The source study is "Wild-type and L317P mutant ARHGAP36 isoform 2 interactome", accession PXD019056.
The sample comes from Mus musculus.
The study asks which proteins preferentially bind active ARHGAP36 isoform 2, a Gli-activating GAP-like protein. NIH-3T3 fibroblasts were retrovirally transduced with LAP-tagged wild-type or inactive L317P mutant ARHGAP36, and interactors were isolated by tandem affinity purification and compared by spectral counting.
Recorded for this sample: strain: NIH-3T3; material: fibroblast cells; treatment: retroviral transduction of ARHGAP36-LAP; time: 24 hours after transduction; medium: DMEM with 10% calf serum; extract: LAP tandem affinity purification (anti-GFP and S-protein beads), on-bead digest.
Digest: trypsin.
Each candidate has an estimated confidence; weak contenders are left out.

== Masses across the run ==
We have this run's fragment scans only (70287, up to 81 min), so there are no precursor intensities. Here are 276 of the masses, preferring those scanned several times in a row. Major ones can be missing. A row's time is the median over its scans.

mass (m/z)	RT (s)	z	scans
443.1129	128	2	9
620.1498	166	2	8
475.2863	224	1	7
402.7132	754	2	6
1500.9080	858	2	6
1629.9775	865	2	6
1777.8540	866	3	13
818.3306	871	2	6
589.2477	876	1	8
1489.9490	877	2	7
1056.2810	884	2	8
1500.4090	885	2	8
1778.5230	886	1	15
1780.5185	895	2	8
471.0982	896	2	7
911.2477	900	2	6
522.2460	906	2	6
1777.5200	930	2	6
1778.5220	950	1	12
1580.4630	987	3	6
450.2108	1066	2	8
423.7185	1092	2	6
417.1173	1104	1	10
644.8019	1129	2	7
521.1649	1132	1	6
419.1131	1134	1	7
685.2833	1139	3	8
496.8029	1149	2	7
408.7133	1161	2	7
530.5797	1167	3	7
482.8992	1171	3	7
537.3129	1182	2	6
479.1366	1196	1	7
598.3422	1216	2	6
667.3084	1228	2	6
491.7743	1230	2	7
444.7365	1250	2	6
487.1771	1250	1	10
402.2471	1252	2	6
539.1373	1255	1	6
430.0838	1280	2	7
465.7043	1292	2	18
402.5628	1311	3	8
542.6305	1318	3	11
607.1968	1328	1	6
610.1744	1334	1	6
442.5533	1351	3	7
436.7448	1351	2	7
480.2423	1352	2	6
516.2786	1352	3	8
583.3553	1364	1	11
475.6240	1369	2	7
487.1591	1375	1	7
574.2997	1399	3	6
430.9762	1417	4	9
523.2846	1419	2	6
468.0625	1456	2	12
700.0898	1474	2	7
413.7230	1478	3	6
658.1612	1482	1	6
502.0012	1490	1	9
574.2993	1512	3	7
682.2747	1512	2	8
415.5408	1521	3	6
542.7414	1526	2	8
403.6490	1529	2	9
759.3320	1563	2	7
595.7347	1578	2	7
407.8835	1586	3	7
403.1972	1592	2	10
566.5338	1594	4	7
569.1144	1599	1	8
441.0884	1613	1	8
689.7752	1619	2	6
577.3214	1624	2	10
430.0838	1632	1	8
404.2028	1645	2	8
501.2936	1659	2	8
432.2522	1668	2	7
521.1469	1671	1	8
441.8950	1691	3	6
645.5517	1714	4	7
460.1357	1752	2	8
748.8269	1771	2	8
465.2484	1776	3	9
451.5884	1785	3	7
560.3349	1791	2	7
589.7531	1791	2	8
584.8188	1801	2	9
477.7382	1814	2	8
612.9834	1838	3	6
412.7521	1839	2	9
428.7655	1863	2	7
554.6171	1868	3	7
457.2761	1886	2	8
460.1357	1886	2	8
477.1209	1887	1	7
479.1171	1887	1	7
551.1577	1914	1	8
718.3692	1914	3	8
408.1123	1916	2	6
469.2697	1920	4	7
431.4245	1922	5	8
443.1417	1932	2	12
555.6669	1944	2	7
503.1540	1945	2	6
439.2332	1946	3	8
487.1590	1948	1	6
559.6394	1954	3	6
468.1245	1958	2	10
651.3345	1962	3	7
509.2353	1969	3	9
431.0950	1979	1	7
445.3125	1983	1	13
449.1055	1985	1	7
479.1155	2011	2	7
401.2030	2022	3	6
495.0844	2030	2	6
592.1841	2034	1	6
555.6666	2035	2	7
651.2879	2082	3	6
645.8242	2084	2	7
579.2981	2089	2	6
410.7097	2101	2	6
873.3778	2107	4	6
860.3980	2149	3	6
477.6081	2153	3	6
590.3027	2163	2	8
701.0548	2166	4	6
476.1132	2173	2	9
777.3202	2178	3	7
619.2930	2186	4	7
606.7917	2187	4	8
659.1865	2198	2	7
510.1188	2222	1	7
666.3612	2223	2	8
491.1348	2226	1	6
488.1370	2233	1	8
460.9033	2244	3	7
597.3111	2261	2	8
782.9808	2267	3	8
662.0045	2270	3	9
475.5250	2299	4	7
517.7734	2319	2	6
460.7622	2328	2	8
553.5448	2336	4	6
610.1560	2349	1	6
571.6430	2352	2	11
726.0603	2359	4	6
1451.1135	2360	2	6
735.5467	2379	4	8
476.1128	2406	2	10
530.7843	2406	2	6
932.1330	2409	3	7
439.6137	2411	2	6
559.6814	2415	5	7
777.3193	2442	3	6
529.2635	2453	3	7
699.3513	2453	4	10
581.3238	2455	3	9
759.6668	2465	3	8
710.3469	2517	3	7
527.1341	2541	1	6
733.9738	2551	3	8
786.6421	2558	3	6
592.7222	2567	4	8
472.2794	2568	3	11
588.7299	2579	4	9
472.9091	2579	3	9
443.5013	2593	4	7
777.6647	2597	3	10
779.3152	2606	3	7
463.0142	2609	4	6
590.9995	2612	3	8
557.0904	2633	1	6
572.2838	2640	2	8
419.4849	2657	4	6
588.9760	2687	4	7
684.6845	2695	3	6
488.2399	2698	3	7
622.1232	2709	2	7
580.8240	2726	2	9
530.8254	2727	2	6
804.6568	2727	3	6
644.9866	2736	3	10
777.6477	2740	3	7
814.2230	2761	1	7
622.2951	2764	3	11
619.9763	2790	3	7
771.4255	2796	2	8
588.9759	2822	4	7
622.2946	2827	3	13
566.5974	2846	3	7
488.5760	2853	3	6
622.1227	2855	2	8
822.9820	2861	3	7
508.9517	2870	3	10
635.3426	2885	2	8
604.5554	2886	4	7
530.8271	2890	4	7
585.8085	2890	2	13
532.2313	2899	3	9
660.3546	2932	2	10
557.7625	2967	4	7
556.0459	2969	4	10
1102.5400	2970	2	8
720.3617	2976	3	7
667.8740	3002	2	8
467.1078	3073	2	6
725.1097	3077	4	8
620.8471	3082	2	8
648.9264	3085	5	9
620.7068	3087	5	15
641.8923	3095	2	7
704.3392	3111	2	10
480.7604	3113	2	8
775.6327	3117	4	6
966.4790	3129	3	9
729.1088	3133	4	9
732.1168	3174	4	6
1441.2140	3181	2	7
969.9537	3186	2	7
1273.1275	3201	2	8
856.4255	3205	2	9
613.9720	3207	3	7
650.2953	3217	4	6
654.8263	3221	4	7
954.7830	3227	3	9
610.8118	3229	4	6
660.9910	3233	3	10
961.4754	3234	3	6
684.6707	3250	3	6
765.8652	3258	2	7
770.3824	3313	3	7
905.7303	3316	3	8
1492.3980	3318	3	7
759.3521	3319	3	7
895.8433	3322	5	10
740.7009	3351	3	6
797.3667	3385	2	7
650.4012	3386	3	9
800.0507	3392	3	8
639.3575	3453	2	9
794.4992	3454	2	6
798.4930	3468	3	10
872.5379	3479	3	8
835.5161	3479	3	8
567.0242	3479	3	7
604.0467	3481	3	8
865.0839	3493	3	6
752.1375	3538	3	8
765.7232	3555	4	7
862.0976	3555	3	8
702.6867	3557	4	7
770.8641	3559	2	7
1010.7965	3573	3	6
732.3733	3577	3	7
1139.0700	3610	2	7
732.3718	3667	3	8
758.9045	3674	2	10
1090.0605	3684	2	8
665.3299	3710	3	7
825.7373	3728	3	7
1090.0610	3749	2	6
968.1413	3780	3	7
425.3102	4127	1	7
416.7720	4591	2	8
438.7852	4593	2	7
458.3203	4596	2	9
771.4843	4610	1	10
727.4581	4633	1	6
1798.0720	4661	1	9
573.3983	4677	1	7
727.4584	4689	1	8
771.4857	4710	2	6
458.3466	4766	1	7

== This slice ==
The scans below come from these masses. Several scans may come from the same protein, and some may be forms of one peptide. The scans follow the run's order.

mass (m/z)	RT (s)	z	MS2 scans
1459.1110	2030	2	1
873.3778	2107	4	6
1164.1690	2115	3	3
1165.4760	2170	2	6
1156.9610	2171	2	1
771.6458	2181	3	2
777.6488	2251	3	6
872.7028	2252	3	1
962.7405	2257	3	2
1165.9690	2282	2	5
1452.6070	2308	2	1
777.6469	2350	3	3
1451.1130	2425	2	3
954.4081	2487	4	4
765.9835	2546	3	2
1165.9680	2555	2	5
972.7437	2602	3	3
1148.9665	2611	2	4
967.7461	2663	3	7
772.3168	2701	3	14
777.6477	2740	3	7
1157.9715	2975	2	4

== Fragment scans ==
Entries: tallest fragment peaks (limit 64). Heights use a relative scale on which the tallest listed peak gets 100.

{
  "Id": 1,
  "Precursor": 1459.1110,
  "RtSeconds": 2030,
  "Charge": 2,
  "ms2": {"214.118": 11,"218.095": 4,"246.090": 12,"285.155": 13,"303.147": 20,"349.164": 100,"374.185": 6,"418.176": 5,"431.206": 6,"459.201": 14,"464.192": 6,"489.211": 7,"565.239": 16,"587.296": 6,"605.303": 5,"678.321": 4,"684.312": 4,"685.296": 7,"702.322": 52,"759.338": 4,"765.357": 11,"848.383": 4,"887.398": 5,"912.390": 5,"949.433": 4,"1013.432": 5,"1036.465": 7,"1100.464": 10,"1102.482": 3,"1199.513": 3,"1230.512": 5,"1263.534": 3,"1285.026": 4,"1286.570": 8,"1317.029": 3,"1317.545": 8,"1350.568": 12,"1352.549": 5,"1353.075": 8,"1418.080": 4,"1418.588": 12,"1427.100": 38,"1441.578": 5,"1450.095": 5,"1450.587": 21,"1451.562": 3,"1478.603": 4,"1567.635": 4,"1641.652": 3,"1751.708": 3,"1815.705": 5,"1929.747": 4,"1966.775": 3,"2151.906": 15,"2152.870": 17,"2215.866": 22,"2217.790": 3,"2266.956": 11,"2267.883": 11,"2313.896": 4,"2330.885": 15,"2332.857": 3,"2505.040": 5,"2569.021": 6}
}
Peak labels: b2 at 214.118; AC[+71.0371]-CO internal at 218.095; AC[+71.0371] internal at 246.090; b3 at 285.155; C[+71.0371]K internal at 303.147; y2 at 349.164; AC[+71.0371]K internal at 374.185; C[+71.0371]KN[+0.9840] internal at 418.176; a4 at 431.206; b4 at 459.201; y3 at 464.192; AC[+71.0371]KN[+0.9840] internal at 489.211; y4 at 565.239; b5 at 587.296; y5 at 678.321; b6-H2O at 684.312; b6-NH3 at 685.296; b6 at 702.322; b7 at 759.338; y6 at 765.357; y7-CH4SO at 848.383; b8 at 887.398; y7 at 912.390; y8-CH4SO at 949.433; y8 at 1013.432; y9-CH4SO at 1036.465; y9 at 1100.464; b10 at 1102.482; y10 at 1263.534; b22++ at 1285.026; y21++ at 1317.029; y11 at 1350.568; y22++ at 1352.549; prec-CH4SO++ at 1427.100; prec-H2O++ at 1450.095; prec-NH3++ at 1450.587; y12 at 1478.603; b13 at 1567.635; y13 at 1641.652; y14 at 1815.705; y15 at 1929.747; y18-CH4SO at 2151.906; b18 at 2152.870; y18 at 2215.866; y19-NH3 at 2313.896; y19 at 2330.885; b22-CH4SO at 2505.040; b22 at 2569.021
Plausible peptides:
1. NVAC[+71.0371]KN[+0.9840]GQTNC[+71.0371]YQSYSTM[+15.9949]SITDC[+71.0371]R	0.99
Protein: Ribonuclease pancreatic (RNASE1, P61823, Bos taurus), a common contaminant

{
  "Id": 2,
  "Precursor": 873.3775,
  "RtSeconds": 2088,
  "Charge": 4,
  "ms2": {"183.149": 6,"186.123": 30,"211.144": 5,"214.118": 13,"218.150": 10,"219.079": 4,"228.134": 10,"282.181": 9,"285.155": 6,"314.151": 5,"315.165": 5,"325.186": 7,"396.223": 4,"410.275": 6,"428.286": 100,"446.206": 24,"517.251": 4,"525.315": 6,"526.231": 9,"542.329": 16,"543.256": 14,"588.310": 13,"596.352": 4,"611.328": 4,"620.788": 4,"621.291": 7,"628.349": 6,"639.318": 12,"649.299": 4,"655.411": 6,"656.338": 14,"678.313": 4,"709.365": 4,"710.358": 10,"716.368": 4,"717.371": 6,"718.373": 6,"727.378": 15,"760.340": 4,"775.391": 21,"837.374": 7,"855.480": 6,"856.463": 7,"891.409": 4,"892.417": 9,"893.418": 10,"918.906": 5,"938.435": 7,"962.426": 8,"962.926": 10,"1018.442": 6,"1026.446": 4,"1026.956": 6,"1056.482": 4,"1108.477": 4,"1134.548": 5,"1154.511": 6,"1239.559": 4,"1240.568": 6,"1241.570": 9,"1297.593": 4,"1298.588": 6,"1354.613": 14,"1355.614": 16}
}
Peak labels: a2 at 186.123; b2 at 214.118; b3 at 285.155; y15++ at 837.374; y16++ at 918.906; y8 at 938.435; y17++ at 962.426; y17++ M+1 at 962.926; y18++ at 1026.446; y18++ M+1 at 1026.956; y10 at 1154.511; y12 at 1354.613; y12 M+1 at 1355.614
Plausible peptides:
1. NVAC[+71.0371]KN[+0.9840]GQTNC[+71.0371]YQSYSTMSITDC[+71.0371]RETGSSK	0.40
2. NVAC[+71.0371]KNGQTNC[+71.0371]YQ[+0.9840]SYSTMSITDC[+71.0371]RETGSSK	0.35
3. NVAC[+71.0371]KNGQTN[+0.9840]C[+71.0371]YQSYSTMSITDC[+71.0371]RETGSSK	0.10
4. anything else	0.15
Protein: Ribonuclease pancreatic (RNASE1, P61823, Bos taurus), a common contaminant, if the peptide is right

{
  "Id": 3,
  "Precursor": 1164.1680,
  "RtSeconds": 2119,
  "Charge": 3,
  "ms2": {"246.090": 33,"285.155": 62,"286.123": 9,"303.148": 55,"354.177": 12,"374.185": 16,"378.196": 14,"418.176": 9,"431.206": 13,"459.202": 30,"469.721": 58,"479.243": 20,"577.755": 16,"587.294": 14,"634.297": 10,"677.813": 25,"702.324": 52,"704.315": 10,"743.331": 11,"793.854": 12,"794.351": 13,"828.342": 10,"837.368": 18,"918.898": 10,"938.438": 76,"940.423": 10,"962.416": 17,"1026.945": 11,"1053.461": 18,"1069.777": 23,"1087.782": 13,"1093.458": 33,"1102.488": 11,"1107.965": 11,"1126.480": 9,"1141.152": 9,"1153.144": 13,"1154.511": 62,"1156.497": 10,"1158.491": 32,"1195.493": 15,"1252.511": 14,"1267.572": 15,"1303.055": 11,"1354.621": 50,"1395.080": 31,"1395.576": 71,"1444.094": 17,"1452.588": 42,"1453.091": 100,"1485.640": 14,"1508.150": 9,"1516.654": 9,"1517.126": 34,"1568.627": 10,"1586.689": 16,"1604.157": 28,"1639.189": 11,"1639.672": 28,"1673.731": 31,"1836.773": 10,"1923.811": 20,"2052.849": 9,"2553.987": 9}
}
Peak labels: AC[+71.0371] internal at 246.090; b3 at 285.155; C[+71.0371]K internal at 303.148; y7-NH3++ at 374.185; y4 at 378.196; a4 at 431.206; b4 at 459.202; y8++ at 469.721; y5 at 479.243; y10++ at 577.755; b5 at 587.294; y11++ at 634.297; y12++ at 677.813; y13++ at 743.331; y14++ at 793.854; y14++ M+1 at 794.351; y15++ at 837.368; y16++ at 918.898; y8 at 938.438; y17++ at 962.416; y18++ at 1026.945; y9 at 1053.461; y10 at 1154.511; prec-NH3+++ at 1158.491; y20++ at 1195.493; y21++ at 1252.511; y11 at 1267.572; y22++ at 1303.055; y12 at 1354.621; y24++ at 1395.576; y25-NH3++ at 1444.094; y25++ at 1452.588; y25++ M+1 at 1453.091; y13 at 1485.640; y26-NH3++ at 1508.150; y26++ at 1516.654; y14 at 1586.689; y28++ at 1639.189; y15 at 1673.731; y16 at 1836.773; y17 at 1923.811; y18 at 2052.849
Plausible peptides:
1. NVAC[+71.0371]KNGQTNC[+71.0371]YQ[+0.9840]SYSTMSITDC[+71.0371]RETGSSK	0.45
2. NVAC[+71.0371]KNGQTN[+0.9840]C[+71.0371]YQSYSTMSITDC[+71.0371]RETGSSK	0.35
3. NVAC[+71.0371]KN[+0.9840]GQTNC[+71.0371]YQSYSTMSITDC[+71.0371]RETGSSK	0.15
Protein: Ribonuclease pancreatic (RNASE1, P61823, Bos taurus), a common contaminant

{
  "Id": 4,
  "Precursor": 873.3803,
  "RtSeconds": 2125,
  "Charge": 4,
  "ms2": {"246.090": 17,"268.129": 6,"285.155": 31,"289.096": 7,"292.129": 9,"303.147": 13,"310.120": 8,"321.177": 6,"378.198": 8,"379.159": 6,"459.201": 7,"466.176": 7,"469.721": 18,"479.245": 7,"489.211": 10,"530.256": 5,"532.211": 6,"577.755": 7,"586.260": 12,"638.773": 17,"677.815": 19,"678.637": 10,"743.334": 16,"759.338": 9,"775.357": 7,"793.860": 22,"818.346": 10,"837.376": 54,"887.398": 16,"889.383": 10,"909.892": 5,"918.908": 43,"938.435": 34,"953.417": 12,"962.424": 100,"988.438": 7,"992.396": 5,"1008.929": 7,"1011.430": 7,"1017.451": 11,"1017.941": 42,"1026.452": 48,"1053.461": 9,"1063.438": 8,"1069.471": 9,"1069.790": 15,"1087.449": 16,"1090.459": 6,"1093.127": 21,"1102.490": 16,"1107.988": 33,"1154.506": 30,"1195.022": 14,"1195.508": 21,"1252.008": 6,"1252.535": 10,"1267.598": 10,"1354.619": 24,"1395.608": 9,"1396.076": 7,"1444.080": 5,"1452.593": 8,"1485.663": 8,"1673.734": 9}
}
Against scan 1, this peptide measures about 573.28 Da heavier. Recurring here: scan 1's b3, b4, b7, b8 and b10. Moved by the same mass: scan 1's y7 to 1485.663 (y13 here), y9 to 1673.734 (y15 here).
Peak labels: AC[+71.0371] internal at 246.090; b3-NH3 at 268.129; b3 at 285.155; NC[+71.0371] internal at 289.096; YQ internal at 292.129; C[+71.0371]K internal at 303.147; y3 at 321.177; y4 at 378.198; YQS internal at 379.159; b4 at 459.201; C[+71.0371]YQ internal at 466.176; y8++ at 469.721; y5 at 479.245; AC[+71.0371]KN[+0.9840] internal at 489.211; y10++ at 577.755; b11++ at 638.773; y12++ at 677.815; y13++ at 743.334; b7 at 759.338; y14++ at 793.860; y15++ at 837.376; b8 at 887.398; y16-H2O++ at 909.892; y16++ at 918.908; y8 at 938.435; y17-H2O++ at 953.417; y17++ at 962.424; b9 at 988.438; y26+++ at 1011.430; y18-H2O++ at 1017.451; y18-NH3++ at 1017.941; y18++ at 1026.452; y9 at 1053.461; y28+++ at 1093.127; b10 at 1102.490; y19++ at 1107.988; y10 at 1154.506; y11 at 1267.598; y12 at 1354.619; y25-NH3++ at 1444.080; y25++ at 1452.593; y13 at 1485.663; y15 at 1673.734
Plausible peptides:
1. NVAC[+71.0371]KN[+0.9840]GQTNC[+71.0371]YQSYSTMSITDC[+71.0371]RETGSSK	0.95
Protein: Ribonuclease pancreatic (RNASE1, P61823, Bos taurus), a common contaminant

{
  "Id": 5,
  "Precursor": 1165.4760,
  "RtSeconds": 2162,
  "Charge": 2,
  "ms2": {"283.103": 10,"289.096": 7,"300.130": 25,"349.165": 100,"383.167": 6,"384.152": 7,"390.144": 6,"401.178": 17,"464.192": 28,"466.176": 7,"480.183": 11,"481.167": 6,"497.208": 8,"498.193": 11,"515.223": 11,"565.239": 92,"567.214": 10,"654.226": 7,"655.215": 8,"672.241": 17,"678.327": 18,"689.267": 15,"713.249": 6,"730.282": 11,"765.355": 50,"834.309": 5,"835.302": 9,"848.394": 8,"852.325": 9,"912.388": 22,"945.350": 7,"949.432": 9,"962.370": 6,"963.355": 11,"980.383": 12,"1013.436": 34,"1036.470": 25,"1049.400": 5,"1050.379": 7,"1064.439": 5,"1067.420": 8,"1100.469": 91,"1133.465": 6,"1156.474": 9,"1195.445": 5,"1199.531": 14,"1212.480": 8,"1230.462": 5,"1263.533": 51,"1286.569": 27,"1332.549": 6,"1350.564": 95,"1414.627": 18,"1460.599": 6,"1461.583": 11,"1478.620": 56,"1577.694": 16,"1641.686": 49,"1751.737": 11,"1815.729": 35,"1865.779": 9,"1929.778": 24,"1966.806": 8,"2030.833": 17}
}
Against scan 1, this peptide measures about 587.27 Da lighter. The peaks in common include that scan's y8, y9, y10, y11, y12, y13, y14 and y15. Shifted by that mass: scan 1's b8 to 300.130 (b3 here), b10 to 515.223 (b5 here), b13 to 980.383 (b8 here).
Peak labels: b3-NH3 at 283.103; NC[+71.0371] internal at 289.096; b3 at 300.130; y2 at 349.165; b4-H2O at 383.167; b4-NH3 at 384.152; TNC[+71.0371] internal at 390.144; b4 at 401.178; y3 at 464.192; C[+71.0371]YQ internal at 466.176; b5-H2O at 497.208; b5-NH3 at 498.193; b5 at 515.223; y4 at 565.239; b6-NH3 at 672.241; y5 at 678.327; b6 at 689.267; y6 at 765.355; b7-NH3 at 835.302; y7-CH4SO at 848.394; b7 at 852.325; y7 at 912.388; b8-H2O at 962.370; b8-NH3 at 963.355; b8 at 980.383; y8 at 1013.436; y9-CH4SO at 1036.470; b9-H2O at 1049.400; b9 at 1067.420; y9 at 1100.469; prec-H2O++ at 1156.474; y10-CH4SO at 1199.531; b10-H2O at 1212.480; y10 at 1263.533; y11-CH4SO at 1286.569; y11-H2O at 1332.549; y11 at 1350.564; y12-CH4SO at 1414.627; y12-H2O at 1460.599; y12-NH3 at 1461.583; y12 at 1478.620; y13-CH4SO at 1577.694; y13 at 1641.686; y14-CH4SO at 1751.737; y14 at 1815.729; y15-CH4SO at 1865.779; y15 at 1929.778; y16 at 2030.833
Plausible peptides:
1. NGQTNC[+71.0371]YQSYSTM[+15.9949]SITDC[+71.0371]R	0.99
Protein: Ribonuclease pancreatic (RNASE1, P61823, Bos taurus), a common contaminant

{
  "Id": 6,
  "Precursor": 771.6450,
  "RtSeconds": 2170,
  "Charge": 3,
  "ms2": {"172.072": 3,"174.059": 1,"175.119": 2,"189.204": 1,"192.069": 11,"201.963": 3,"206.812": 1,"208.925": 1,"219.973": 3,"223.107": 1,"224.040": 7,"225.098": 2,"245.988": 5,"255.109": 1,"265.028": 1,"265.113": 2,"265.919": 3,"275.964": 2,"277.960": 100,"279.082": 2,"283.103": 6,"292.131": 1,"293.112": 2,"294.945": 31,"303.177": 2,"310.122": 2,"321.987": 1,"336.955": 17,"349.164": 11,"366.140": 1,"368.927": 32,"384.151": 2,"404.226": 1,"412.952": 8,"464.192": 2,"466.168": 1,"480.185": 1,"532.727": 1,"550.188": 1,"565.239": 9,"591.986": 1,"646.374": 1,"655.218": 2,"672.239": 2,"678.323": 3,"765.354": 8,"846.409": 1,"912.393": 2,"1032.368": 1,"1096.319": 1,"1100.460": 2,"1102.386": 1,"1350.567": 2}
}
Relative to scan 5, this peptide measures about 17.02 Da lighter. Shared peaks include that scan's y2, y3, y4, y5, y6, y7, y9 and y11. Shifted by that mass: that scan's b3 to 283.103, b4 to 384.151, b6 to 672.239.
Peak labels: b2 at 172.072; y1 at 175.119; a3 at 255.109; b3 at 283.103; y2 at 349.164; b4-H2O at 366.140; b4 at 384.151; y3 at 464.192; b5-H2O at 480.185; y4 at 565.239; b6-NH3 at 655.218; b6 at 672.239; y5 at 678.323; y6 at 765.354; y7 at 912.393; y9 at 1100.460; y11 at 1350.567
Plausible peptides:
1. NGQ[-17.0265]TNC[+71.0371]YQSYSTM[+15.9949]SITDC[+71.0371]R	0.60
2. N[-17.0265]GQTNC[+71.0371]YQSYSTM[+15.9949]SITDC[+71.0371]R	0.10
3. anything else	0.30
Protein: Ribonuclease pancreatic (RNASE1, P61823, Bos taurus), a common contaminant, if the peptide is right

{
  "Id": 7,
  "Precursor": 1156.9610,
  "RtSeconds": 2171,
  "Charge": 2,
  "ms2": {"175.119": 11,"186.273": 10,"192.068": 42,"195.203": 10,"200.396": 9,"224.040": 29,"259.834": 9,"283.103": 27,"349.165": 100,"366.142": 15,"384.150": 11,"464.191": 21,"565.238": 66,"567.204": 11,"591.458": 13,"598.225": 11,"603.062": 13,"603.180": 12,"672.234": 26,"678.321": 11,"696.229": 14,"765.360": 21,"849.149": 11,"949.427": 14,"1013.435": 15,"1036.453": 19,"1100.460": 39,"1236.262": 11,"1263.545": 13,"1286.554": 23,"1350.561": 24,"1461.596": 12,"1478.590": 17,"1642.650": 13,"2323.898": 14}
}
Peak labels: y1 at 175.119; b3 at 283.103; y2 at 349.165; b4-H2O at 366.142; b4 at 384.150; y3 at 464.191; y4 at 565.238; b6 at 672.234; y5 at 678.321; y6 at 765.360; y8 at 1013.435; y9 at 1100.460; y11 at 1350.561; y12-NH3 at 1461.596
Plausible peptides:
1. N[-17.0265]GQTNC[+71.0371]YQSYSTM[+15.9949]SITDC[+71.0371]R	0.45
2. NGQ[-17.0265]TNC[+71.0371]YQSYSTM[+15.9949]SITDC[+71.0371]R	0.30
3. anything else	0.25
Protein: Ribonuclease pancreatic (RNASE1, P61823, Bos taurus), a common contaminant, if the peptide is right

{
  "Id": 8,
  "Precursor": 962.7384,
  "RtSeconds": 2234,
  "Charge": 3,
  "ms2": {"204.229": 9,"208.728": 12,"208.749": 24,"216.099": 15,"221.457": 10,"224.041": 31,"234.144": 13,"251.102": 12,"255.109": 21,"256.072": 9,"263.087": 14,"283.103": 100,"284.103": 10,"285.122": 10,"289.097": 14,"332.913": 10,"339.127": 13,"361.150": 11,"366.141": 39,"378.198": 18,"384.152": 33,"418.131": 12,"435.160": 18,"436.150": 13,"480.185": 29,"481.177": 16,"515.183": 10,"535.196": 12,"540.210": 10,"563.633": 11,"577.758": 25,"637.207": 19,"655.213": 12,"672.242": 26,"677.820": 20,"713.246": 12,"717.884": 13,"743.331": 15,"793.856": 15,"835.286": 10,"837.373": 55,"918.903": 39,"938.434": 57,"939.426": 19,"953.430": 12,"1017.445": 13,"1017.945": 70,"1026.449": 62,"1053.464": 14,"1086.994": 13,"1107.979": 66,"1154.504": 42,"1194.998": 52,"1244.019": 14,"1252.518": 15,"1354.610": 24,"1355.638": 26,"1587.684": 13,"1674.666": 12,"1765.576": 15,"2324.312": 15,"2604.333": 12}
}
Peak labels: TN internal at 216.099; y2 at 234.144; SY internal at 251.102; a3 at 255.109; b3 at 283.103; NC[+71.0371] internal at 289.097; b4-H2O at 366.141; y4 at 378.198; b4 at 384.152; b5-H2O at 480.185; y10++ at 577.758; b6-NH3 at 655.213; b6 at 672.242; y12++ at 677.820; y13++ at 743.331; y14++ at 793.856; y15++ at 837.373; y16++ at 918.903; y8 at 938.434; y17-H2O++ at 953.430; y18-H2O++ at 1017.445; y18-NH3++ at 1017.945; y18++ at 1026.449; y9 at 1053.464; y19++ at 1107.979; y10 at 1154.504; y20++ at 1194.998; y12 at 1354.610
Plausible peptides:
1. N[-17.0265]GQTNC[+71.0371]YQSYSTMSITDC[+71.0371]RETGSSK	0.45
2. NGQ[-17.0265]TNC[+71.0371]YQSYSTMSITDC[+71.0371]RETGSSK	0.30
3. anything else	0.25
Protein: Ribonuclease pancreatic (RNASE1, P61823, Bos taurus), a common contaminant, if the peptide is right

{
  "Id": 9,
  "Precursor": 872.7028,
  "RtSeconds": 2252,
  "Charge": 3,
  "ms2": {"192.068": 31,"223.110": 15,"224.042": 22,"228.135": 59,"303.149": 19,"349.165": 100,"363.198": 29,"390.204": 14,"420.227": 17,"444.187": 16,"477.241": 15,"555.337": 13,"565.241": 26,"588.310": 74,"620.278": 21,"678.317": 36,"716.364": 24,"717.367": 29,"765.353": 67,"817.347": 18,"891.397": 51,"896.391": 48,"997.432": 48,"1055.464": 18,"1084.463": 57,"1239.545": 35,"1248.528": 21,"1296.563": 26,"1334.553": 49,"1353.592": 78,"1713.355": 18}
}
Compared with scan 5, the neutral mass is about 286.15 Da heavier. Recurring here: that scan's y2, y4, y5 and y6.
Peak labels: b2 at 303.149; y2 at 349.165; y4 at 565.241; y5 at 678.317; y6 at 765.353; b7 at 817.347; y7 at 896.391; y8 at 997.432; y9 at 1084.463; y11 at 1334.553
Plausible peptides:
1. C[+71.0371]KNGQTNC[+71.0371]YQSYSTMSITDC[+71.0371]R	0.99
Protein: Ribonuclease pancreatic (RNASE1, P61823, Bos taurus), a common contaminant

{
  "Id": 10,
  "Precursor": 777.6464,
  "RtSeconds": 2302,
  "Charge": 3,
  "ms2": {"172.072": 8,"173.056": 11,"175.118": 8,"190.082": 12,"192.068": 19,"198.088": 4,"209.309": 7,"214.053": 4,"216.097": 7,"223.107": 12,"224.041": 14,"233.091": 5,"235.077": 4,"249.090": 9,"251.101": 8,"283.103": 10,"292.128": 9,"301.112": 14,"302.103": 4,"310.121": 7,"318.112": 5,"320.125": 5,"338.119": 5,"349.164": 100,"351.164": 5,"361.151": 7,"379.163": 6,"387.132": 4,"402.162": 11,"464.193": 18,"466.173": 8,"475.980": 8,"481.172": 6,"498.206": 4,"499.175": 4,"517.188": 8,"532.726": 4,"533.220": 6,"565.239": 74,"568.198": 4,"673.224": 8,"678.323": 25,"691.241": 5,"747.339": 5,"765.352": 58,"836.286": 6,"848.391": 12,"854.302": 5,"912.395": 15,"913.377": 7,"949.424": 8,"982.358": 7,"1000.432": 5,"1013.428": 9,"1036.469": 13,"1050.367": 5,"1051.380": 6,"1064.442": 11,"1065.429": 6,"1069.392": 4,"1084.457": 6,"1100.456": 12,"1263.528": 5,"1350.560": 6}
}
Against scan 5, this peptide measures about 0.98 Da heavier. The peaks in common include scan 5's y4, y5, y6, y7, y8, y9, y10 and y11. Shifted by that mass: scan 5's b3 to 301.112, b4 to 402.162.
Peak labels: b2 at 173.056; y1 at 175.118; TN-H2O internal at 198.088; TN internal at 216.097; SY-CO internal at 223.107; SY-H2O internal at 233.091; TM[+15.9949] internal at 249.090; SY internal at 251.101; b3-H2O at 283.103; YQ internal at 292.128; b3 at 301.112; y2 at 349.164; YQS-H2O internal at 361.151; YQS internal at 379.163; b4 at 402.162; y3 at 464.193; C[+71.0371]YQ internal at 466.173; b5-NH3 at 499.175; y4 at 565.239; b6-NH3 at 673.224; y5 at 678.323; y6-H2O at 747.339; y6 at 765.352; b7-NH3 at 836.286; y7-CH4SO at 848.391; y7 at 912.395; y8 at 1013.428; y9-CH4SO at 1036.469; b9-NH3 at 1051.380; y9 at 1100.456; y10 at 1263.528; y11 at 1350.560
Plausible peptides:
1. N[+0.9840]GQTNC[+71.0371]YQSYSTM[+15.9949]SITDC[+71.0371]R	0.55
2. NGQ[+0.9840]TNC[+71.0371]YQSYSTM[+15.9949]SITDC[+71.0371]R	0.35
Protein: Ribonuclease pancreatic (RNASE1, P61823, Bos taurus), a common contaminant

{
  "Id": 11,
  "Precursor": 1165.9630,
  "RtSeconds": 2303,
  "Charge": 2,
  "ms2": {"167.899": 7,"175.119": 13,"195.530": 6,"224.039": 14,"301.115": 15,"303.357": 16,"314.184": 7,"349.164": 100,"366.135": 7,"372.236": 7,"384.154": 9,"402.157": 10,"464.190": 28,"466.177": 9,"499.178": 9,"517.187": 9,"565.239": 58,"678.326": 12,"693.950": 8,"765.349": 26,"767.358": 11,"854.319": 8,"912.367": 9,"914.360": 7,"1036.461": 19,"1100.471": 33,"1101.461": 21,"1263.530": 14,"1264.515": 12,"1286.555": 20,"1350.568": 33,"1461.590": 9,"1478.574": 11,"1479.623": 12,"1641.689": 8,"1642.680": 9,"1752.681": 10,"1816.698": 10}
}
Compared with scan 5, this peptide measures about 0.97 Da heavier. Shared peaks include that scan's y3, y4, y5, y6, y9, y10, y11 and y13. Shifted by that mass: that scan's b4 to 402.157.
Peak labels: y1 at 175.119; b3 at 301.115; y2 at 349.164; b4-H2O at 384.154; b4 at 402.157; y3 at 464.190; C[+71.0371]YQ internal at 466.177; b5-NH3 at 499.178; y4 at 565.239; y5 at 678.326; y6 at 765.349; y9 at 1100.471; y10 at 1263.530; y11 at 1350.568; y12-NH3 at 1461.590; y13 at 1641.689; y13 M+1 at 1642.680
Plausible peptides:
1. N[+0.9840]GQTNC[+71.0371]YQSYSTM[+15.9949]SITDC[+71.0371]R	0.85
2. NGQ[+0.9840]TNC[+71.0371]YQSYSTM[+15.9949]SITDC[+71.0371]R	0.10
Protein: Ribonuclease pancreatic (RNASE1, P61823, Bos taurus), a common contaminant

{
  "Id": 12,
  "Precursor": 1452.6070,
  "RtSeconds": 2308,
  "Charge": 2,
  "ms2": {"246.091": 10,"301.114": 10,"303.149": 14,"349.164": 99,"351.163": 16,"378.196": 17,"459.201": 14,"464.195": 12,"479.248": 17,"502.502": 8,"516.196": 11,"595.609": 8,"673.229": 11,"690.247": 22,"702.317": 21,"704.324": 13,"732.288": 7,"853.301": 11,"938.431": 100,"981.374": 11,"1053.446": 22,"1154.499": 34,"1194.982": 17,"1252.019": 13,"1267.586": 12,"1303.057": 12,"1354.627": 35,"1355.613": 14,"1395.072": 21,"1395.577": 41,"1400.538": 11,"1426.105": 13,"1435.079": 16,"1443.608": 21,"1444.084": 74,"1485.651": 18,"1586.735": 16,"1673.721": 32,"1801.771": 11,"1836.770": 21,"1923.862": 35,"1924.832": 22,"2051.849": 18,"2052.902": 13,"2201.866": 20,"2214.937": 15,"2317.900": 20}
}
Against scan 4, this peptide measures about 586.29 Da lighter. The peaks in common include that scan's y5, y8, y9, y10, y11, y12, y13 and y15. Moved by the same mass: that scan's b8 to 301.114 (b3 here), b10 to 516.196 (b5 here).
Peak labels: b3 at 301.114; y4 at 378.196; y5 at 479.248; b5 at 516.196; b6-NH3 at 673.229; b6 at 690.247; b7 at 853.301; y8 at 938.431; b8 at 981.374; y9 at 1053.446; y10 at 1154.499; y20++ at 1194.982; y21++ at 1252.019; y11 at 1267.586; y12 at 1354.627; y24++ at 1395.072; y24++ M+1 at 1395.577; prec-H2O++ at 1443.608; prec-NH3++ at 1444.084; y13 at 1485.651; y14 at 1586.735; y15 at 1673.721; y16 at 1836.770; y17 at 1923.862; y18 at 2051.849; y19 at 2214.937
Plausible peptides:
1. N[+0.9840]GQTNC[+71.0371]YQSYSTMSITDC[+71.0371]RETGSSK	0.95
Protein: Ribonuclease pancreatic (RNASE1, P61823, Bos taurus), a common contaminant

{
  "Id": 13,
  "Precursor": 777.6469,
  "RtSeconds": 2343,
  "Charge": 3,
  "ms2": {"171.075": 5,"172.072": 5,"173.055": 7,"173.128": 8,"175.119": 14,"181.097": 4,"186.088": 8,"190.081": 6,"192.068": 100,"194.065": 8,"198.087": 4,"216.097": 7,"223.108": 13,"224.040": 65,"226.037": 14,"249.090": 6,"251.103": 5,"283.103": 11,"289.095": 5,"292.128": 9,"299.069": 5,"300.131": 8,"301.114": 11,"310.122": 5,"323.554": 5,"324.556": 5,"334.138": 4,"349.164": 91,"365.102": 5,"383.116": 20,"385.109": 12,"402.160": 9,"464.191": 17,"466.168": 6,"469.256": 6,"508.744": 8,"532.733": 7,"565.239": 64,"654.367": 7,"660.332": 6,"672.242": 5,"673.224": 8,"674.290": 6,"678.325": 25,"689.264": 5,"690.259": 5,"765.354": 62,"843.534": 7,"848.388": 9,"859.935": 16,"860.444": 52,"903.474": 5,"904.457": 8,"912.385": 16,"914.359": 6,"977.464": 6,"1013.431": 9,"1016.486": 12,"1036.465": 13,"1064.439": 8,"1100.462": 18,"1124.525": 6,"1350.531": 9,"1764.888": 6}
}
Same neutral mass as scan 11, at another charge. Shared peaks include that scan's b4, y1, y2, y3, y4, y5, y6 and y9.
Peak labels: b2 at 173.055; y1 at 175.119; GQ internal at 186.088; TN-H2O internal at 198.087; TN internal at 216.097; SY-CO internal at 223.108; TM[+15.9949] internal at 249.090; SY internal at 251.103; b3-H2O at 283.103; NC[+71.0371] internal at 289.095; YQ internal at 292.128; b3 at 301.114; y2 at 349.164; b4 at 402.160; y3 at 464.191; y4 at 565.239; b6-H2O at 672.242; b6-NH3 at 673.224; y5 at 678.325; y6 at 765.354; y7-CH4SO at 848.388; y7 at 912.385; y8 at 1013.431; y9-CH4SO at 1036.465; y9 at 1100.462
Plausible peptides:
1. N[+0.9840]GQTNC[+71.0371]YQSYSTM[+15.9949]SITDC[+71.0371]R	0.85
2. NGQ[+0.9840]TNC[+71.0371]YQSYSTM[+15.9949]SITDC[+71.0371]R	0.05
Protein: Ribonuclease pancreatic (RNASE1, P61823, Bos taurus), a common contaminant

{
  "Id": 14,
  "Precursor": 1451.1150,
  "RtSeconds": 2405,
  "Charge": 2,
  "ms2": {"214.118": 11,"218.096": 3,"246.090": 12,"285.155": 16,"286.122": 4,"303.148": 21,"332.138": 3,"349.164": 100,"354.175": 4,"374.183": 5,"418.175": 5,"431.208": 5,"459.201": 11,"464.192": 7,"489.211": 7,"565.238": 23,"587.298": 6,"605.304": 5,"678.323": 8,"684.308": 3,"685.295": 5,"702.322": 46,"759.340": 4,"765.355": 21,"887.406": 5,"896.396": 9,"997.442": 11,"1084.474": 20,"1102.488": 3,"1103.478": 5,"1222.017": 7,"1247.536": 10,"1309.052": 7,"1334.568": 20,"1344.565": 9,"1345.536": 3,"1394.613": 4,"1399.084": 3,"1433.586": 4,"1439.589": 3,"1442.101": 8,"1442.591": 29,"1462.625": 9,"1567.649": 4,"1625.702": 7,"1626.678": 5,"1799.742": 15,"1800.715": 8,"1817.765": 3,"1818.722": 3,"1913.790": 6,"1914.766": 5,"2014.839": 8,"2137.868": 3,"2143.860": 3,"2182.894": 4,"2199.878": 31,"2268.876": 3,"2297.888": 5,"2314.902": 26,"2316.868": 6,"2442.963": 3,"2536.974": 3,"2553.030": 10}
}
Relative to scan 1, this peptide measures about 15.99 Da lighter. Recurring here: that scan's b8, b10, b13, y2, y3, y4, y5 and y6. Moved by the same mass: that scan's b22 to 2553.030, y7 to 896.396, y8 to 997.442, y9 to 1084.474, y10 to 1247.536.
Peak labels: b2 at 214.118; AC[+71.0371]-CO internal at 218.096; AC[+71.0371] internal at 246.090; b3 at 285.155; C[+71.0371]K internal at 303.148; y2-NH3 at 332.138; y2 at 349.164; AC[+71.0371]K internal at 374.183; C[+71.0371]KN[+0.9840] internal at 418.175; a4 at 431.208; b4 at 459.201; y3 at 464.192; AC[+71.0371]KN[+0.9840] internal at 489.211; y4 at 565.238; b5 at 587.298; y5 at 678.323; b6-H2O at 684.308; b6-NH3 at 685.295; b6 at 702.322; b7 at 759.340; y6 at 765.355; b8 at 887.406; y7 at 896.396; y8 at 997.442; y9 at 1084.474; b10 at 1102.488; y20++ at 1222.017; y10 at 1247.536; y21++ at 1309.052; y11 at 1334.568; y22++ at 1344.565; b12 at 1439.589; prec-H2O++ at 1442.101; prec-NH3++ at 1442.591; y12 at 1462.625; b13 at 1567.649; y13 at 1625.702; y14 at 1799.742; b15-NH3 at 1800.715; b15 at 1817.765; y15 at 1913.790; y16 at 2014.839; y18-NH3 at 2182.894; y18 at 2199.878; y19-NH3 at 2297.888; y19 at 2314.902; b22 at 2553.030
Plausible peptides:
1. NVAC[+71.0371]KN[+0.9840]GQTNC[+71.0371]YQSYSTMSITDC[+71.0371]R	0.99
Protein: Ribonuclease pancreatic (RNASE1, P61823, Bos taurus), a common contaminant

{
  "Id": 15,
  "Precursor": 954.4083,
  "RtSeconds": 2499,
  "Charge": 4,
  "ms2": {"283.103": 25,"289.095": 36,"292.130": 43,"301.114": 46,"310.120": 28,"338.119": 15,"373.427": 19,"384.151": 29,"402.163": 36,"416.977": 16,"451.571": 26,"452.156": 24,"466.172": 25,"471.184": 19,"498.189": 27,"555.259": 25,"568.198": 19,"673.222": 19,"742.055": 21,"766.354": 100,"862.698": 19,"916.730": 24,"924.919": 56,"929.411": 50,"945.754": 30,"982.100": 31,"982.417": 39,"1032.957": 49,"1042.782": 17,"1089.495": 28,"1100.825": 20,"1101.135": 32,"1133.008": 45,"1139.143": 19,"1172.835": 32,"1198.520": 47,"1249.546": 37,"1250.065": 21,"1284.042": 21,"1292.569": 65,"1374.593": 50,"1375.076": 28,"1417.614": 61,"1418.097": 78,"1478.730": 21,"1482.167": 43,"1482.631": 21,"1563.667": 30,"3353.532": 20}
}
Peak labels: b3-H2O at 283.103; NC[+71.0371] internal at 289.095; b3 at 301.114; b4-H2O at 384.151; b4 at 402.163; NC[+71.0371]Y internal at 452.156; C[+71.0371]YQ internal at 466.172; b5-H2O at 498.189; y4 at 555.259; b6-NH3 at 673.222; y6 at 766.354; y15++ at 924.919; y7 at 929.411; y16++ at 982.417; y17++ at 1032.957; y18++ at 1089.495; y19++ at 1133.008; y20++ at 1198.520; y22-NH3++ at 1284.042; y22++ at 1292.569; y24++ at 1417.614
Plausible peptides:
1. N[+0.9840]GQTNC[+71.0371]YQSYSTMSITDC[+71.0371]RETGSSKYPNC[+71.0371]AYK	0.85
2. anything else	0.15
Protein: Ribonuclease pancreatic (RNASE1, P61823, Bos taurus), a common contaminant

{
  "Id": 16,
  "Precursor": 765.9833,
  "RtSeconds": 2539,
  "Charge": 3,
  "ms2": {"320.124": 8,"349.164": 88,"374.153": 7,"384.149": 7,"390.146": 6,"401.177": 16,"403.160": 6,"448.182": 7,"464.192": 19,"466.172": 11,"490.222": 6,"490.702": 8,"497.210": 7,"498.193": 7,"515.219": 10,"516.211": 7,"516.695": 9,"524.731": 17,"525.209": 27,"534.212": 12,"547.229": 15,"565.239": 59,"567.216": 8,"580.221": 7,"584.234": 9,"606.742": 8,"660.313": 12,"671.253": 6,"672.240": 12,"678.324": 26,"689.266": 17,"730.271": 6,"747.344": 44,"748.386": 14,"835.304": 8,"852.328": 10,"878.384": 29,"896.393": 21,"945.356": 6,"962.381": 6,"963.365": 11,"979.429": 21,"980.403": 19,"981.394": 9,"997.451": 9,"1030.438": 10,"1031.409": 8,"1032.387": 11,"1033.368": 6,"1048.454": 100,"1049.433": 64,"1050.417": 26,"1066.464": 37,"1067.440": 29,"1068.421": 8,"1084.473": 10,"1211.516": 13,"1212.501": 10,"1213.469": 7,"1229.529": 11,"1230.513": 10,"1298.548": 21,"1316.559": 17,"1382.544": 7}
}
Peak labels: none
Plausible peptides: no reliable match

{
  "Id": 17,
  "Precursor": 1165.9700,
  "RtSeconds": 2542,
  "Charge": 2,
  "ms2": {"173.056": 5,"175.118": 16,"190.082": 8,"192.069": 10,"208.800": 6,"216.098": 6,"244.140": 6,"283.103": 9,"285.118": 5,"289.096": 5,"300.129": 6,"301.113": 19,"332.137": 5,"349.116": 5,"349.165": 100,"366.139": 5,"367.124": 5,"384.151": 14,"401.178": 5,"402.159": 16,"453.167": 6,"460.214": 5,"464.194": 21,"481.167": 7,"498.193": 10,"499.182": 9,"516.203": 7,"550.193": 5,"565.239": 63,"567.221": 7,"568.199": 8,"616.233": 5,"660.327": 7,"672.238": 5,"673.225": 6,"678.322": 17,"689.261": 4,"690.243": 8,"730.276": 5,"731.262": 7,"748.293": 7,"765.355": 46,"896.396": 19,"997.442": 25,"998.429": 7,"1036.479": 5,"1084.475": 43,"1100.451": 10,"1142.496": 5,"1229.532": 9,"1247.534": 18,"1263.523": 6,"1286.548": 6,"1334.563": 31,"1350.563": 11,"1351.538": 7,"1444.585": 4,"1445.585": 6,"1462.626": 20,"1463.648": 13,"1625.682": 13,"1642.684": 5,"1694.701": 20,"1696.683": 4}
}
Same neutral mass as scan 13, in a different charge state, but 3 min later. Shared peaks include that scan's b3, b4, y1, y2, y3, y4, y5 and y6.
Peak labels: b2 at 173.056; y1 at 175.118; TN internal at 216.098; b3-H2O at 283.103; NC[+71.0371] internal at 289.096; b3 at 301.113; y2-NH3 at 332.137; y2 at 349.165; b4-H2O at 384.151; GQTN internal at 401.178; b4 at 402.159; y3 at 464.194; b5-H2O at 498.193; b5-NH3 at 499.182; b5 at 516.203; y4 at 565.239; b6-H2O at 672.238; b6-NH3 at 673.225; y5 at 678.322; b6 at 690.243; y6 at 765.355; y10 at 1263.523; y11 at 1350.563
Plausible peptides:
1. N[+0.9840]GQTNC[+71.0371]YQSYSTM[+15.9949]SITDC[+71.0371]R	0.95
Protein: Ribonuclease pancreatic (RNASE1, P61823, Bos taurus), a common contaminant

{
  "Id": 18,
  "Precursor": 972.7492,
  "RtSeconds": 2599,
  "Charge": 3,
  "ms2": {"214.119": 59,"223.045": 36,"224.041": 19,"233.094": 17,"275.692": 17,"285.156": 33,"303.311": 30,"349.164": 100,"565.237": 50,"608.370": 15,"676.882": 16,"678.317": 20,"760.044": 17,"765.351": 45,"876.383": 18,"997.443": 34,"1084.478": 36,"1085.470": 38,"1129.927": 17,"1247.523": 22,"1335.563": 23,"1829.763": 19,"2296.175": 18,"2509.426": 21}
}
Relative to scan 1, the neutral mass is about 0.98 Da lighter. Shared peaks include that scan's b2, b3, y2, y4, y5 and y6.
Peak labels: b2 at 214.119; b3 at 285.156; y2 at 349.164; y4 at 565.237; y5 at 678.317; y6 at 765.351; b10-NH3 at 1084.478
Plausible peptides:
1. NVAC[+71.0371]KNGQTNC[+71.0371]YQSYSTM[+15.9949]SITDC[+71.0371]R	0.90
Protein: Ribonuclease pancreatic (RNASE1, P61823, Bos taurus), a common contaminant

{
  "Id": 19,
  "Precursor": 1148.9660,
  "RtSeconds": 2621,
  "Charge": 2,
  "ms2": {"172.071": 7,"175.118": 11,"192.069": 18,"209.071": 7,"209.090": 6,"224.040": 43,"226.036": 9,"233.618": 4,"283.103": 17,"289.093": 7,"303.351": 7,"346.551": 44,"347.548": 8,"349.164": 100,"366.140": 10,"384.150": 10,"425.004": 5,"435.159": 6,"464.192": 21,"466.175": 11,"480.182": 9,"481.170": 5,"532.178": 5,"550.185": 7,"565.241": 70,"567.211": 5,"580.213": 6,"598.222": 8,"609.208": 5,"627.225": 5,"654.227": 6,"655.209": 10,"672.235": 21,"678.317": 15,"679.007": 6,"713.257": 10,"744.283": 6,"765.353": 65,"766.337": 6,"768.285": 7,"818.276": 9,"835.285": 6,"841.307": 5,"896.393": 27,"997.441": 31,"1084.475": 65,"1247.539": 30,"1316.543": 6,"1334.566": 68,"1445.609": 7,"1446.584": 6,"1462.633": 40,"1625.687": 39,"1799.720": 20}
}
Relative to scan 5, this peptide measures about 33.02 Da lighter. The peaks in common include scan 5's y2, y3, y4, y5 and y6.
Peak labels: b2 at 172.071; y1 at 175.118; b3 at 283.103; y2 at 349.164; b4-H2O at 366.140; b4 at 384.150; y3 at 464.192; C[+71.0371]YQ internal at 466.175; b5-H2O at 480.182; b5-NH3 at 481.170; y4 at 565.241; NC[+71.0371]YQ internal at 580.213; b6-H2O at 654.227; b6-NH3 at 655.209; b6 at 672.235; y5 at 678.317; y6 at 765.353; b7-NH3 at 818.276; y7 at 896.393; y8 at 997.441; y9 at 1084.475; y10 at 1247.539; y11 at 1334.566; y12-NH3 at 1445.609; y12 at 1462.633; y13 at 1625.687; y14 at 1799.720
Plausible peptides:
1. NGQ[-17.0265]TNC[+71.0371]YQSYSTMSITDC[+71.0371]R	0.55
2. N[-17.0265]GQTNC[+71.0371]YQSYSTMSITDC[+71.0371]R	0.20
3. anything else	0.25
Protein: Ribonuclease pancreatic (RNASE1, P61823, Bos taurus), a common contaminant, if the peptide is right

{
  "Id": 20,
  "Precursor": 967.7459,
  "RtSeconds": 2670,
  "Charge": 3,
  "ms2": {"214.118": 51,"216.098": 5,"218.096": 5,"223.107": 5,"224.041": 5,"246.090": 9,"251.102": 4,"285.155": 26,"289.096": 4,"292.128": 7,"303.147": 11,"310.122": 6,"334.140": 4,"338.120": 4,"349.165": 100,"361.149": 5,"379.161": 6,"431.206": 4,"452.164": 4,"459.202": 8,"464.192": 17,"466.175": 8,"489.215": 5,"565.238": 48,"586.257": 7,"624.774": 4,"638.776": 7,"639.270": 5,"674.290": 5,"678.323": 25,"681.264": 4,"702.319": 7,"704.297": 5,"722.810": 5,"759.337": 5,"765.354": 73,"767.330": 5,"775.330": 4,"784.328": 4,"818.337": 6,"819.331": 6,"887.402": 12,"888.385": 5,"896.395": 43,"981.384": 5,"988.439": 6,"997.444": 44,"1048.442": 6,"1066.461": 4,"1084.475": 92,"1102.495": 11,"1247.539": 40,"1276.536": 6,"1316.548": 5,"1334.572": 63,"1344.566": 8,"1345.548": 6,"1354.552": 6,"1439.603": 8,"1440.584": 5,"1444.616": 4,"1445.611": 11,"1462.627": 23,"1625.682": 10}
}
Same neutral mass as scan 14, in a different charge state, but 4 min later. The peaks in common include scan 14's y7, y8, y9, y10, y11, y12, y13 and y22++.
Peak labels: b2 at 214.118; TN internal at 216.098; AC[+71.0371]-CO internal at 218.096; SY-CO internal at 223.107; AC[+71.0371] internal at 246.090; SY internal at 251.102; b3 at 285.155; NC[+71.0371] internal at 289.096; YQ internal at 292.128; C[+71.0371]K internal at 303.147; y2 at 349.165; YQS-H2O internal at 361.149; YQS internal at 379.161; a4 at 431.206; b4 at 459.202; y3 at 464.192; C[+71.0371]YQ internal at 466.175; AC[+71.0371]KN[+0.9840] internal at 489.215; y4 at 565.238; b11++ at 638.776; y5 at 678.323; b6 at 702.319; y12-H2O++ at 722.810; y6 at 765.354; b13-H2O++ at 775.330; b13++ at 784.328; b14-NH3++ at 819.331; b8 at 887.402; y7 at 896.395; y8 at 997.444; y9-H2O at 1066.461; y9 at 1084.475; b10 at 1102.495; y10 at 1247.539; b11 at 1276.536; y11-H2O at 1316.548; y11 at 1334.572; y22++ at 1344.566; b12 at 1439.603; y12-H2O at 1444.616; y12-NH3 at 1445.611; y12 at 1462.627; y13 at 1625.682
Plausible peptides:
1. NVAC[+71.0371]KN[+0.9840]GQTNC[+71.0371]YQSYSTMSITDC[+71.0371]R	0.98
Protein: Ribonuclease pancreatic (RNASE1, P61823, Bos taurus), a common contaminant

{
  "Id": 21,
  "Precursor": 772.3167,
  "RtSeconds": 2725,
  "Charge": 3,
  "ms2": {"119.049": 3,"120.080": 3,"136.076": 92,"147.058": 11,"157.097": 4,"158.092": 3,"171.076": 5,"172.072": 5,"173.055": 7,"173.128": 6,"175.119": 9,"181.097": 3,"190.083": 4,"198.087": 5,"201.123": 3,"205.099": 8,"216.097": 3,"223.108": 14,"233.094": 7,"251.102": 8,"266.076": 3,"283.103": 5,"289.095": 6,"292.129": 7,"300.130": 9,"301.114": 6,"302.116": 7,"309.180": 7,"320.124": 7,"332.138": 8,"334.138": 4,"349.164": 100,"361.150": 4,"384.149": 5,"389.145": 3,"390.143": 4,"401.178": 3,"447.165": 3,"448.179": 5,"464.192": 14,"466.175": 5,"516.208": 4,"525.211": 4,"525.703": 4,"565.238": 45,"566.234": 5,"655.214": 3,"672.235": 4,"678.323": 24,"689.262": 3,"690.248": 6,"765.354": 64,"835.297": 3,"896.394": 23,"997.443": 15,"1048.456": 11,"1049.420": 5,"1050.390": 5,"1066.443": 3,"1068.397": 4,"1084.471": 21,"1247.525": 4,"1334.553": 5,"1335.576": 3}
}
Against scan 11, the neutral mass is about 15.98 Da lighter. Shared peaks include that scan's b3, y1, y2, y3, y4, y5 and y6. Shifted by that mass: that scan's y9 to 1084.471.
Peak labels: Y immonium at 136.076; y1-NH3 at 158.092; b2 at 173.055; SI-CO internal at 173.128; y1 at 175.119; TN-H2O internal at 198.087; SI internal at 201.123; TM-CO internal at 205.099; TN internal at 216.097; SY-CO internal at 223.108; TM internal at 233.094; SY internal at 251.102; b3-H2O at 283.103; NC[+71.0371] internal at 289.095; YQ internal at 292.129; b3 at 301.114; y2-NH3 at 332.138; y2 at 349.164; b4-H2O at 384.149; TNC[+71.0371] internal at 390.143; GQTN internal at 401.178; y3-NH3 at 447.165; y3 at 464.192; C[+71.0371]YQ internal at 466.175; b5 at 516.208; y4 at 565.238; b6-H2O at 672.235; y5 at 678.323; b6 at 690.248; y6 at 765.354; b7-H2O at 835.297; y7 at 896.394; y8 at 997.443; b9-H2O at 1050.390; b9 at 1068.397; y9 at 1084.471
Plausible peptides:
1. N[+0.9840]GQTNC[+71.0371]YQSYSTMSITDC[+71.0371]R	0.60
2. NGQTN[+0.9840]C[+71.0371]YQSYSTMSITDC[+71.0371]R	0.35
Protein: Ribonuclease pancreatic (RNASE1, P61823, Bos taurus), a common contaminant

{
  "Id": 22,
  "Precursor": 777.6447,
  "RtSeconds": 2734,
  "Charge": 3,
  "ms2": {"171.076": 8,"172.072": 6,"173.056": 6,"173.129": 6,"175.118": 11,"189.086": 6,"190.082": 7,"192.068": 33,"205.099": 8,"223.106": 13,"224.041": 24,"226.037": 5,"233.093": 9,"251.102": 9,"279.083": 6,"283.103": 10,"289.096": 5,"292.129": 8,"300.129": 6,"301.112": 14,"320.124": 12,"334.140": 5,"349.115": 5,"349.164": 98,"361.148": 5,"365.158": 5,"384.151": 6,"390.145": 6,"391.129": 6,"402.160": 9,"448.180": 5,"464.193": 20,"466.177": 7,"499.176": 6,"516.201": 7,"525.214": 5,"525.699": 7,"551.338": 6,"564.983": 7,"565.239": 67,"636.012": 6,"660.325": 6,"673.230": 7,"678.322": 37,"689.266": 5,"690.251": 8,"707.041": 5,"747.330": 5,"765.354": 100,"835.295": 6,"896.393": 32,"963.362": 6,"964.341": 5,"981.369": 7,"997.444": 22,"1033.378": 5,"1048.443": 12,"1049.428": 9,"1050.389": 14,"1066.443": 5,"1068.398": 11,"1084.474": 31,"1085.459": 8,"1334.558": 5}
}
The same neutral mass as scan 11, at another charge, but 7 min later. Recurring here: that scan's b3, b4, y1, y2, y3, y4, y5 and y6.
Peak labels: ST-H2O internal at 171.076; b2 at 173.056; y1 at 175.118; ST internal at 189.086; SY-CO internal at 223.106; SY-H2O internal at 233.093; SY internal at 251.102; b3-H2O at 283.103; NC[+71.0371] internal at 289.096; YQ internal at 292.129; b3 at 301.112; y2 at 349.164; b4-H2O at 384.151; TNC[+71.0371] internal at 390.145; TDC[+71.0371] internal at 391.129; b4 at 402.160; y7-NH3++ at 448.180; y3 at 464.193; C[+71.0371]YQ internal at 466.177; b5-NH3 at 499.176; b5 at 516.201; y4 at 565.239; b6-NH3 at 673.230; y5 at 678.322; b6 at 690.251; y6 at 765.354; b7-H2O at 835.295; b8-H2O at 963.362; b8-NH3 at 964.341; b8 at 981.369; b9-H2O at 1050.389; b9 at 1068.398
Plausible peptides:
1. N[+0.9840]GQTNC[+71.0371]YQSYSTM[+15.9949]SITDC[+71.0371]R	0.90
2. NGQ[+0.9840]TNC[+71.0371]YQSYSTM[+15.9949]SITDC[+71.0371]R	0.05
Protein: Ribonuclease pancreatic (RNASE1, P61823, Bos taurus), a common contaminant

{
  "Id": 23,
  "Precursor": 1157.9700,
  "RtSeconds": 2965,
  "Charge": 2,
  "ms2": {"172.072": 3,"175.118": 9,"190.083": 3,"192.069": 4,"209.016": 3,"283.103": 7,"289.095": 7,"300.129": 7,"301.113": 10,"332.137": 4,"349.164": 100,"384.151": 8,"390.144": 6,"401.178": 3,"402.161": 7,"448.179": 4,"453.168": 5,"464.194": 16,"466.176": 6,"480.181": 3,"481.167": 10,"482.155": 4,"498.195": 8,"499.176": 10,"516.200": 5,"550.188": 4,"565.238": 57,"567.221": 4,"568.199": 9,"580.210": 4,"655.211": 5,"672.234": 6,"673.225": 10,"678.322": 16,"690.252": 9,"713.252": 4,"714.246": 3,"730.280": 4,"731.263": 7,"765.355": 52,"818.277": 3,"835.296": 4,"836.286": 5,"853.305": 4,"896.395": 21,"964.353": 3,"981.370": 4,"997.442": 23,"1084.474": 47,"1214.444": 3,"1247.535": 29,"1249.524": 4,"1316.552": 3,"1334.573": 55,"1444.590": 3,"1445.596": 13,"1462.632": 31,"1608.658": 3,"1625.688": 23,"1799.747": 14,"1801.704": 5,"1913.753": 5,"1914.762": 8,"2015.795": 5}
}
Against scan 11, this peptide measures about 15.99 Da lighter. The peaks in common include scan 11's y1, y2, y3, y4, y5 and y6. Moved by the same mass: scan 11's y9 to 1084.474, y10 to 1247.535, y11 to 1334.573, y13 to 1625.688.
Peak labels: b2 at 172.072; y1 at 175.118; b3-NH3 at 283.103; b3 at 300.129; y2-NH3 at 332.137; y2 at 349.164; b4-NH3 at 384.151; b4 at 401.178; GQTN[+0.9840] internal at 402.161; y3 at 464.194; C[+71.0371]YQ internal at 466.176; b5-H2O at 498.195; b5-NH3 at 499.176; b5 at 516.200; y4 at 565.238; b6-H2O at 672.234; b6-NH3 at 673.225; y5 at 678.322; b6 at 690.252; y6 at 765.355; b7-H2O at 835.296; b7-NH3 at 836.286; b7 at 853.305; y7 at 896.395; b8-NH3 at 964.353; b8 at 981.370; y8 at 997.442; y9 at 1084.474; b10-NH3 at 1214.444; y10 at 1247.535; y11-H2O at 1316.552; y11 at 1334.573; y12-NH3 at 1445.596; y12 at 1462.632; y13-NH3 at 1608.658; y13 at 1625.688; y14 at 1799.747; y15 at 1914.762; y16 at 2015.795
Plausible peptides:
1. NGQTN[+0.9840]C[+71.0371]YQSYSTMSITDC[+71.0371]R	0.80
2. N[+0.9840]GQTNC[+71.0371]YQSYSTMSITDC[+71.0371]R	0.10
3. NGQ[+0.9840]TNC[+71.0371]YQSYSTMSITDC[+71.0371]R	0.10
Protein: Ribonuclease pancreatic (RNASE1, P61823, Bos taurus), a common contaminant

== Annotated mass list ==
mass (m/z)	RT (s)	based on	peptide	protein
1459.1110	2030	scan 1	NVAC[+71.0371]KN[+0.9840]GQTNC[+71.0371]YQSYSTM[+15.9949]SITDC[+71.0371]R	RNASE1 of Bos taurus, a contaminant
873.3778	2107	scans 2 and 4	NVAC[+71.0371]KN[+0.9840]GQTNC[+71.0371]YQSYSTMSITDC[+71.0371]RETGSSK	RNASE1 of Bos taurus, a contaminant
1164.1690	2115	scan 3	NVAC[+71.0371]KNGQTNC[+71.0371]YQ[+0.9840]SYSTMSITDC[+71.0371]RETGSSK (site uncertain)	RNASE1 of Bos taurus, a contaminant
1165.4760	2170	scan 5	NGQTNC[+71.0371]YQSYSTM[+15.9949]SITDC[+71.0371]R	RNASE1 of Bos taurus, a contaminant
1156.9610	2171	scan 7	N[-17.0265]GQTNC[+71.0371]YQSYSTM[+15.9949]SITDC[+71.0371]R (only a guess)	RNASE1 of Bos taurus, a contaminant, if the peptide is right
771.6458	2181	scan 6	NGQ[-17.0265]TNC[+71.0371]YQSYSTM[+15.9949]SITDC[+71.0371]R (uncertain)	RNASE1 of Bos taurus, a contaminant, if the peptide is right
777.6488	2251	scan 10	N[+0.9840]GQTNC[+71.0371]YQSYSTM[+15.9949]SITDC[+71.0371]R (site uncertain)	RNASE1 of Bos taurus, a contaminant
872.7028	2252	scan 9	C[+71.0371]KNGQTNC[+71.0371]YQSYSTMSITDC[+71.0371]R	RNASE1 of Bos taurus, a contaminant
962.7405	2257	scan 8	N[-17.0265]GQTNC[+71.0371]YQSYSTMSITDC[+71.0371]RETGSSK (only a guess)	RNASE1 of Bos taurus, a contaminant, if the peptide is right
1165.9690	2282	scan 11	N[+0.9840]GQTNC[+71.0371]YQSYSTM[+15.9949]SITDC[+71.0371]R (site uncertain)	RNASE1 of Bos taurus, a contaminant
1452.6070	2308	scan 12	N[+0.9840]GQTNC[+71.0371]YQSYSTMSITDC[+71.0371]RETGSSK	RNASE1 of Bos taurus, a contaminant
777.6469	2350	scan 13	N[+0.9840]GQTNC[+71.0371]YQSYSTM[+15.9949]SITDC[+71.0371]R (site uncertain)	RNASE1 of Bos taurus, a contaminant
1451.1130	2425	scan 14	NVAC[+71.0371]KN[+0.9840]GQTNC[+71.0371]YQSYSTMSITDC[+71.0371]R	RNASE1 of Bos taurus, a contaminant
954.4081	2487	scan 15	N[+0.9840]GQTNC[+71.0371]YQSYSTMSITDC[+71.0371]RETGSSKYPNC[+71.0371]AYK	RNASE1 of Bos taurus, a contaminant
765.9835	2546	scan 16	unlabelled	-
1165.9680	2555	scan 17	N[+0.9840]GQTNC[+71.0371]YQSYSTM[+15.9949]SITDC[+71.0371]R	RNASE1 of Bos taurus, a contaminant
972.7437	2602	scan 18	NVAC[+71.0371]KNGQTNC[+71.0371]YQSYSTM[+15.9949]SITDC[+71.0371]R	RNASE1 of Bos taurus, a contaminant
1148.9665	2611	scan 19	NGQ[-17.0265]TNC[+71.0371]YQSYSTMSITDC[+71.0371]R (uncertain)	RNASE1 of Bos taurus, a contaminant, if the peptide is right
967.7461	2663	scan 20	NVAC[+71.0371]KN[+0.9840]GQTNC[+71.0371]YQSYSTMSITDC[+71.0371]R	RNASE1 of Bos taurus, a contaminant
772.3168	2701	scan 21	N[+0.9840]GQTNC[+71.0371]YQSYSTMSITDC[+71.0371]R (site uncertain)	RNASE1 of Bos taurus, a contaminant
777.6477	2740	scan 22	N[+0.9840]GQTNC[+71.0371]YQSYSTM[+15.9949]SITDC[+71.0371]R (site uncertain)	RNASE1 of Bos taurus, a contaminant
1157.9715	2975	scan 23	NGQTN[+0.9840]C[+71.0371]YQSYSTMSITDC[+71.0371]R (site uncertain)	RNASE1 of Bos taurus, a contaminant

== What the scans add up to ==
- Scans 1, 3, 4, 5, 9, 10, 11, 12, 13, 14, 15, 17, 18, 20, 21, 22 and 23: 6 peptides of Ribonuclease pancreatic (RNASE1, P61823, Bos taurus), a common contaminant. These scans cover residues 88-124 of its 150 residues. Scans 2, 6, 7, 8 and 19 may belong here too.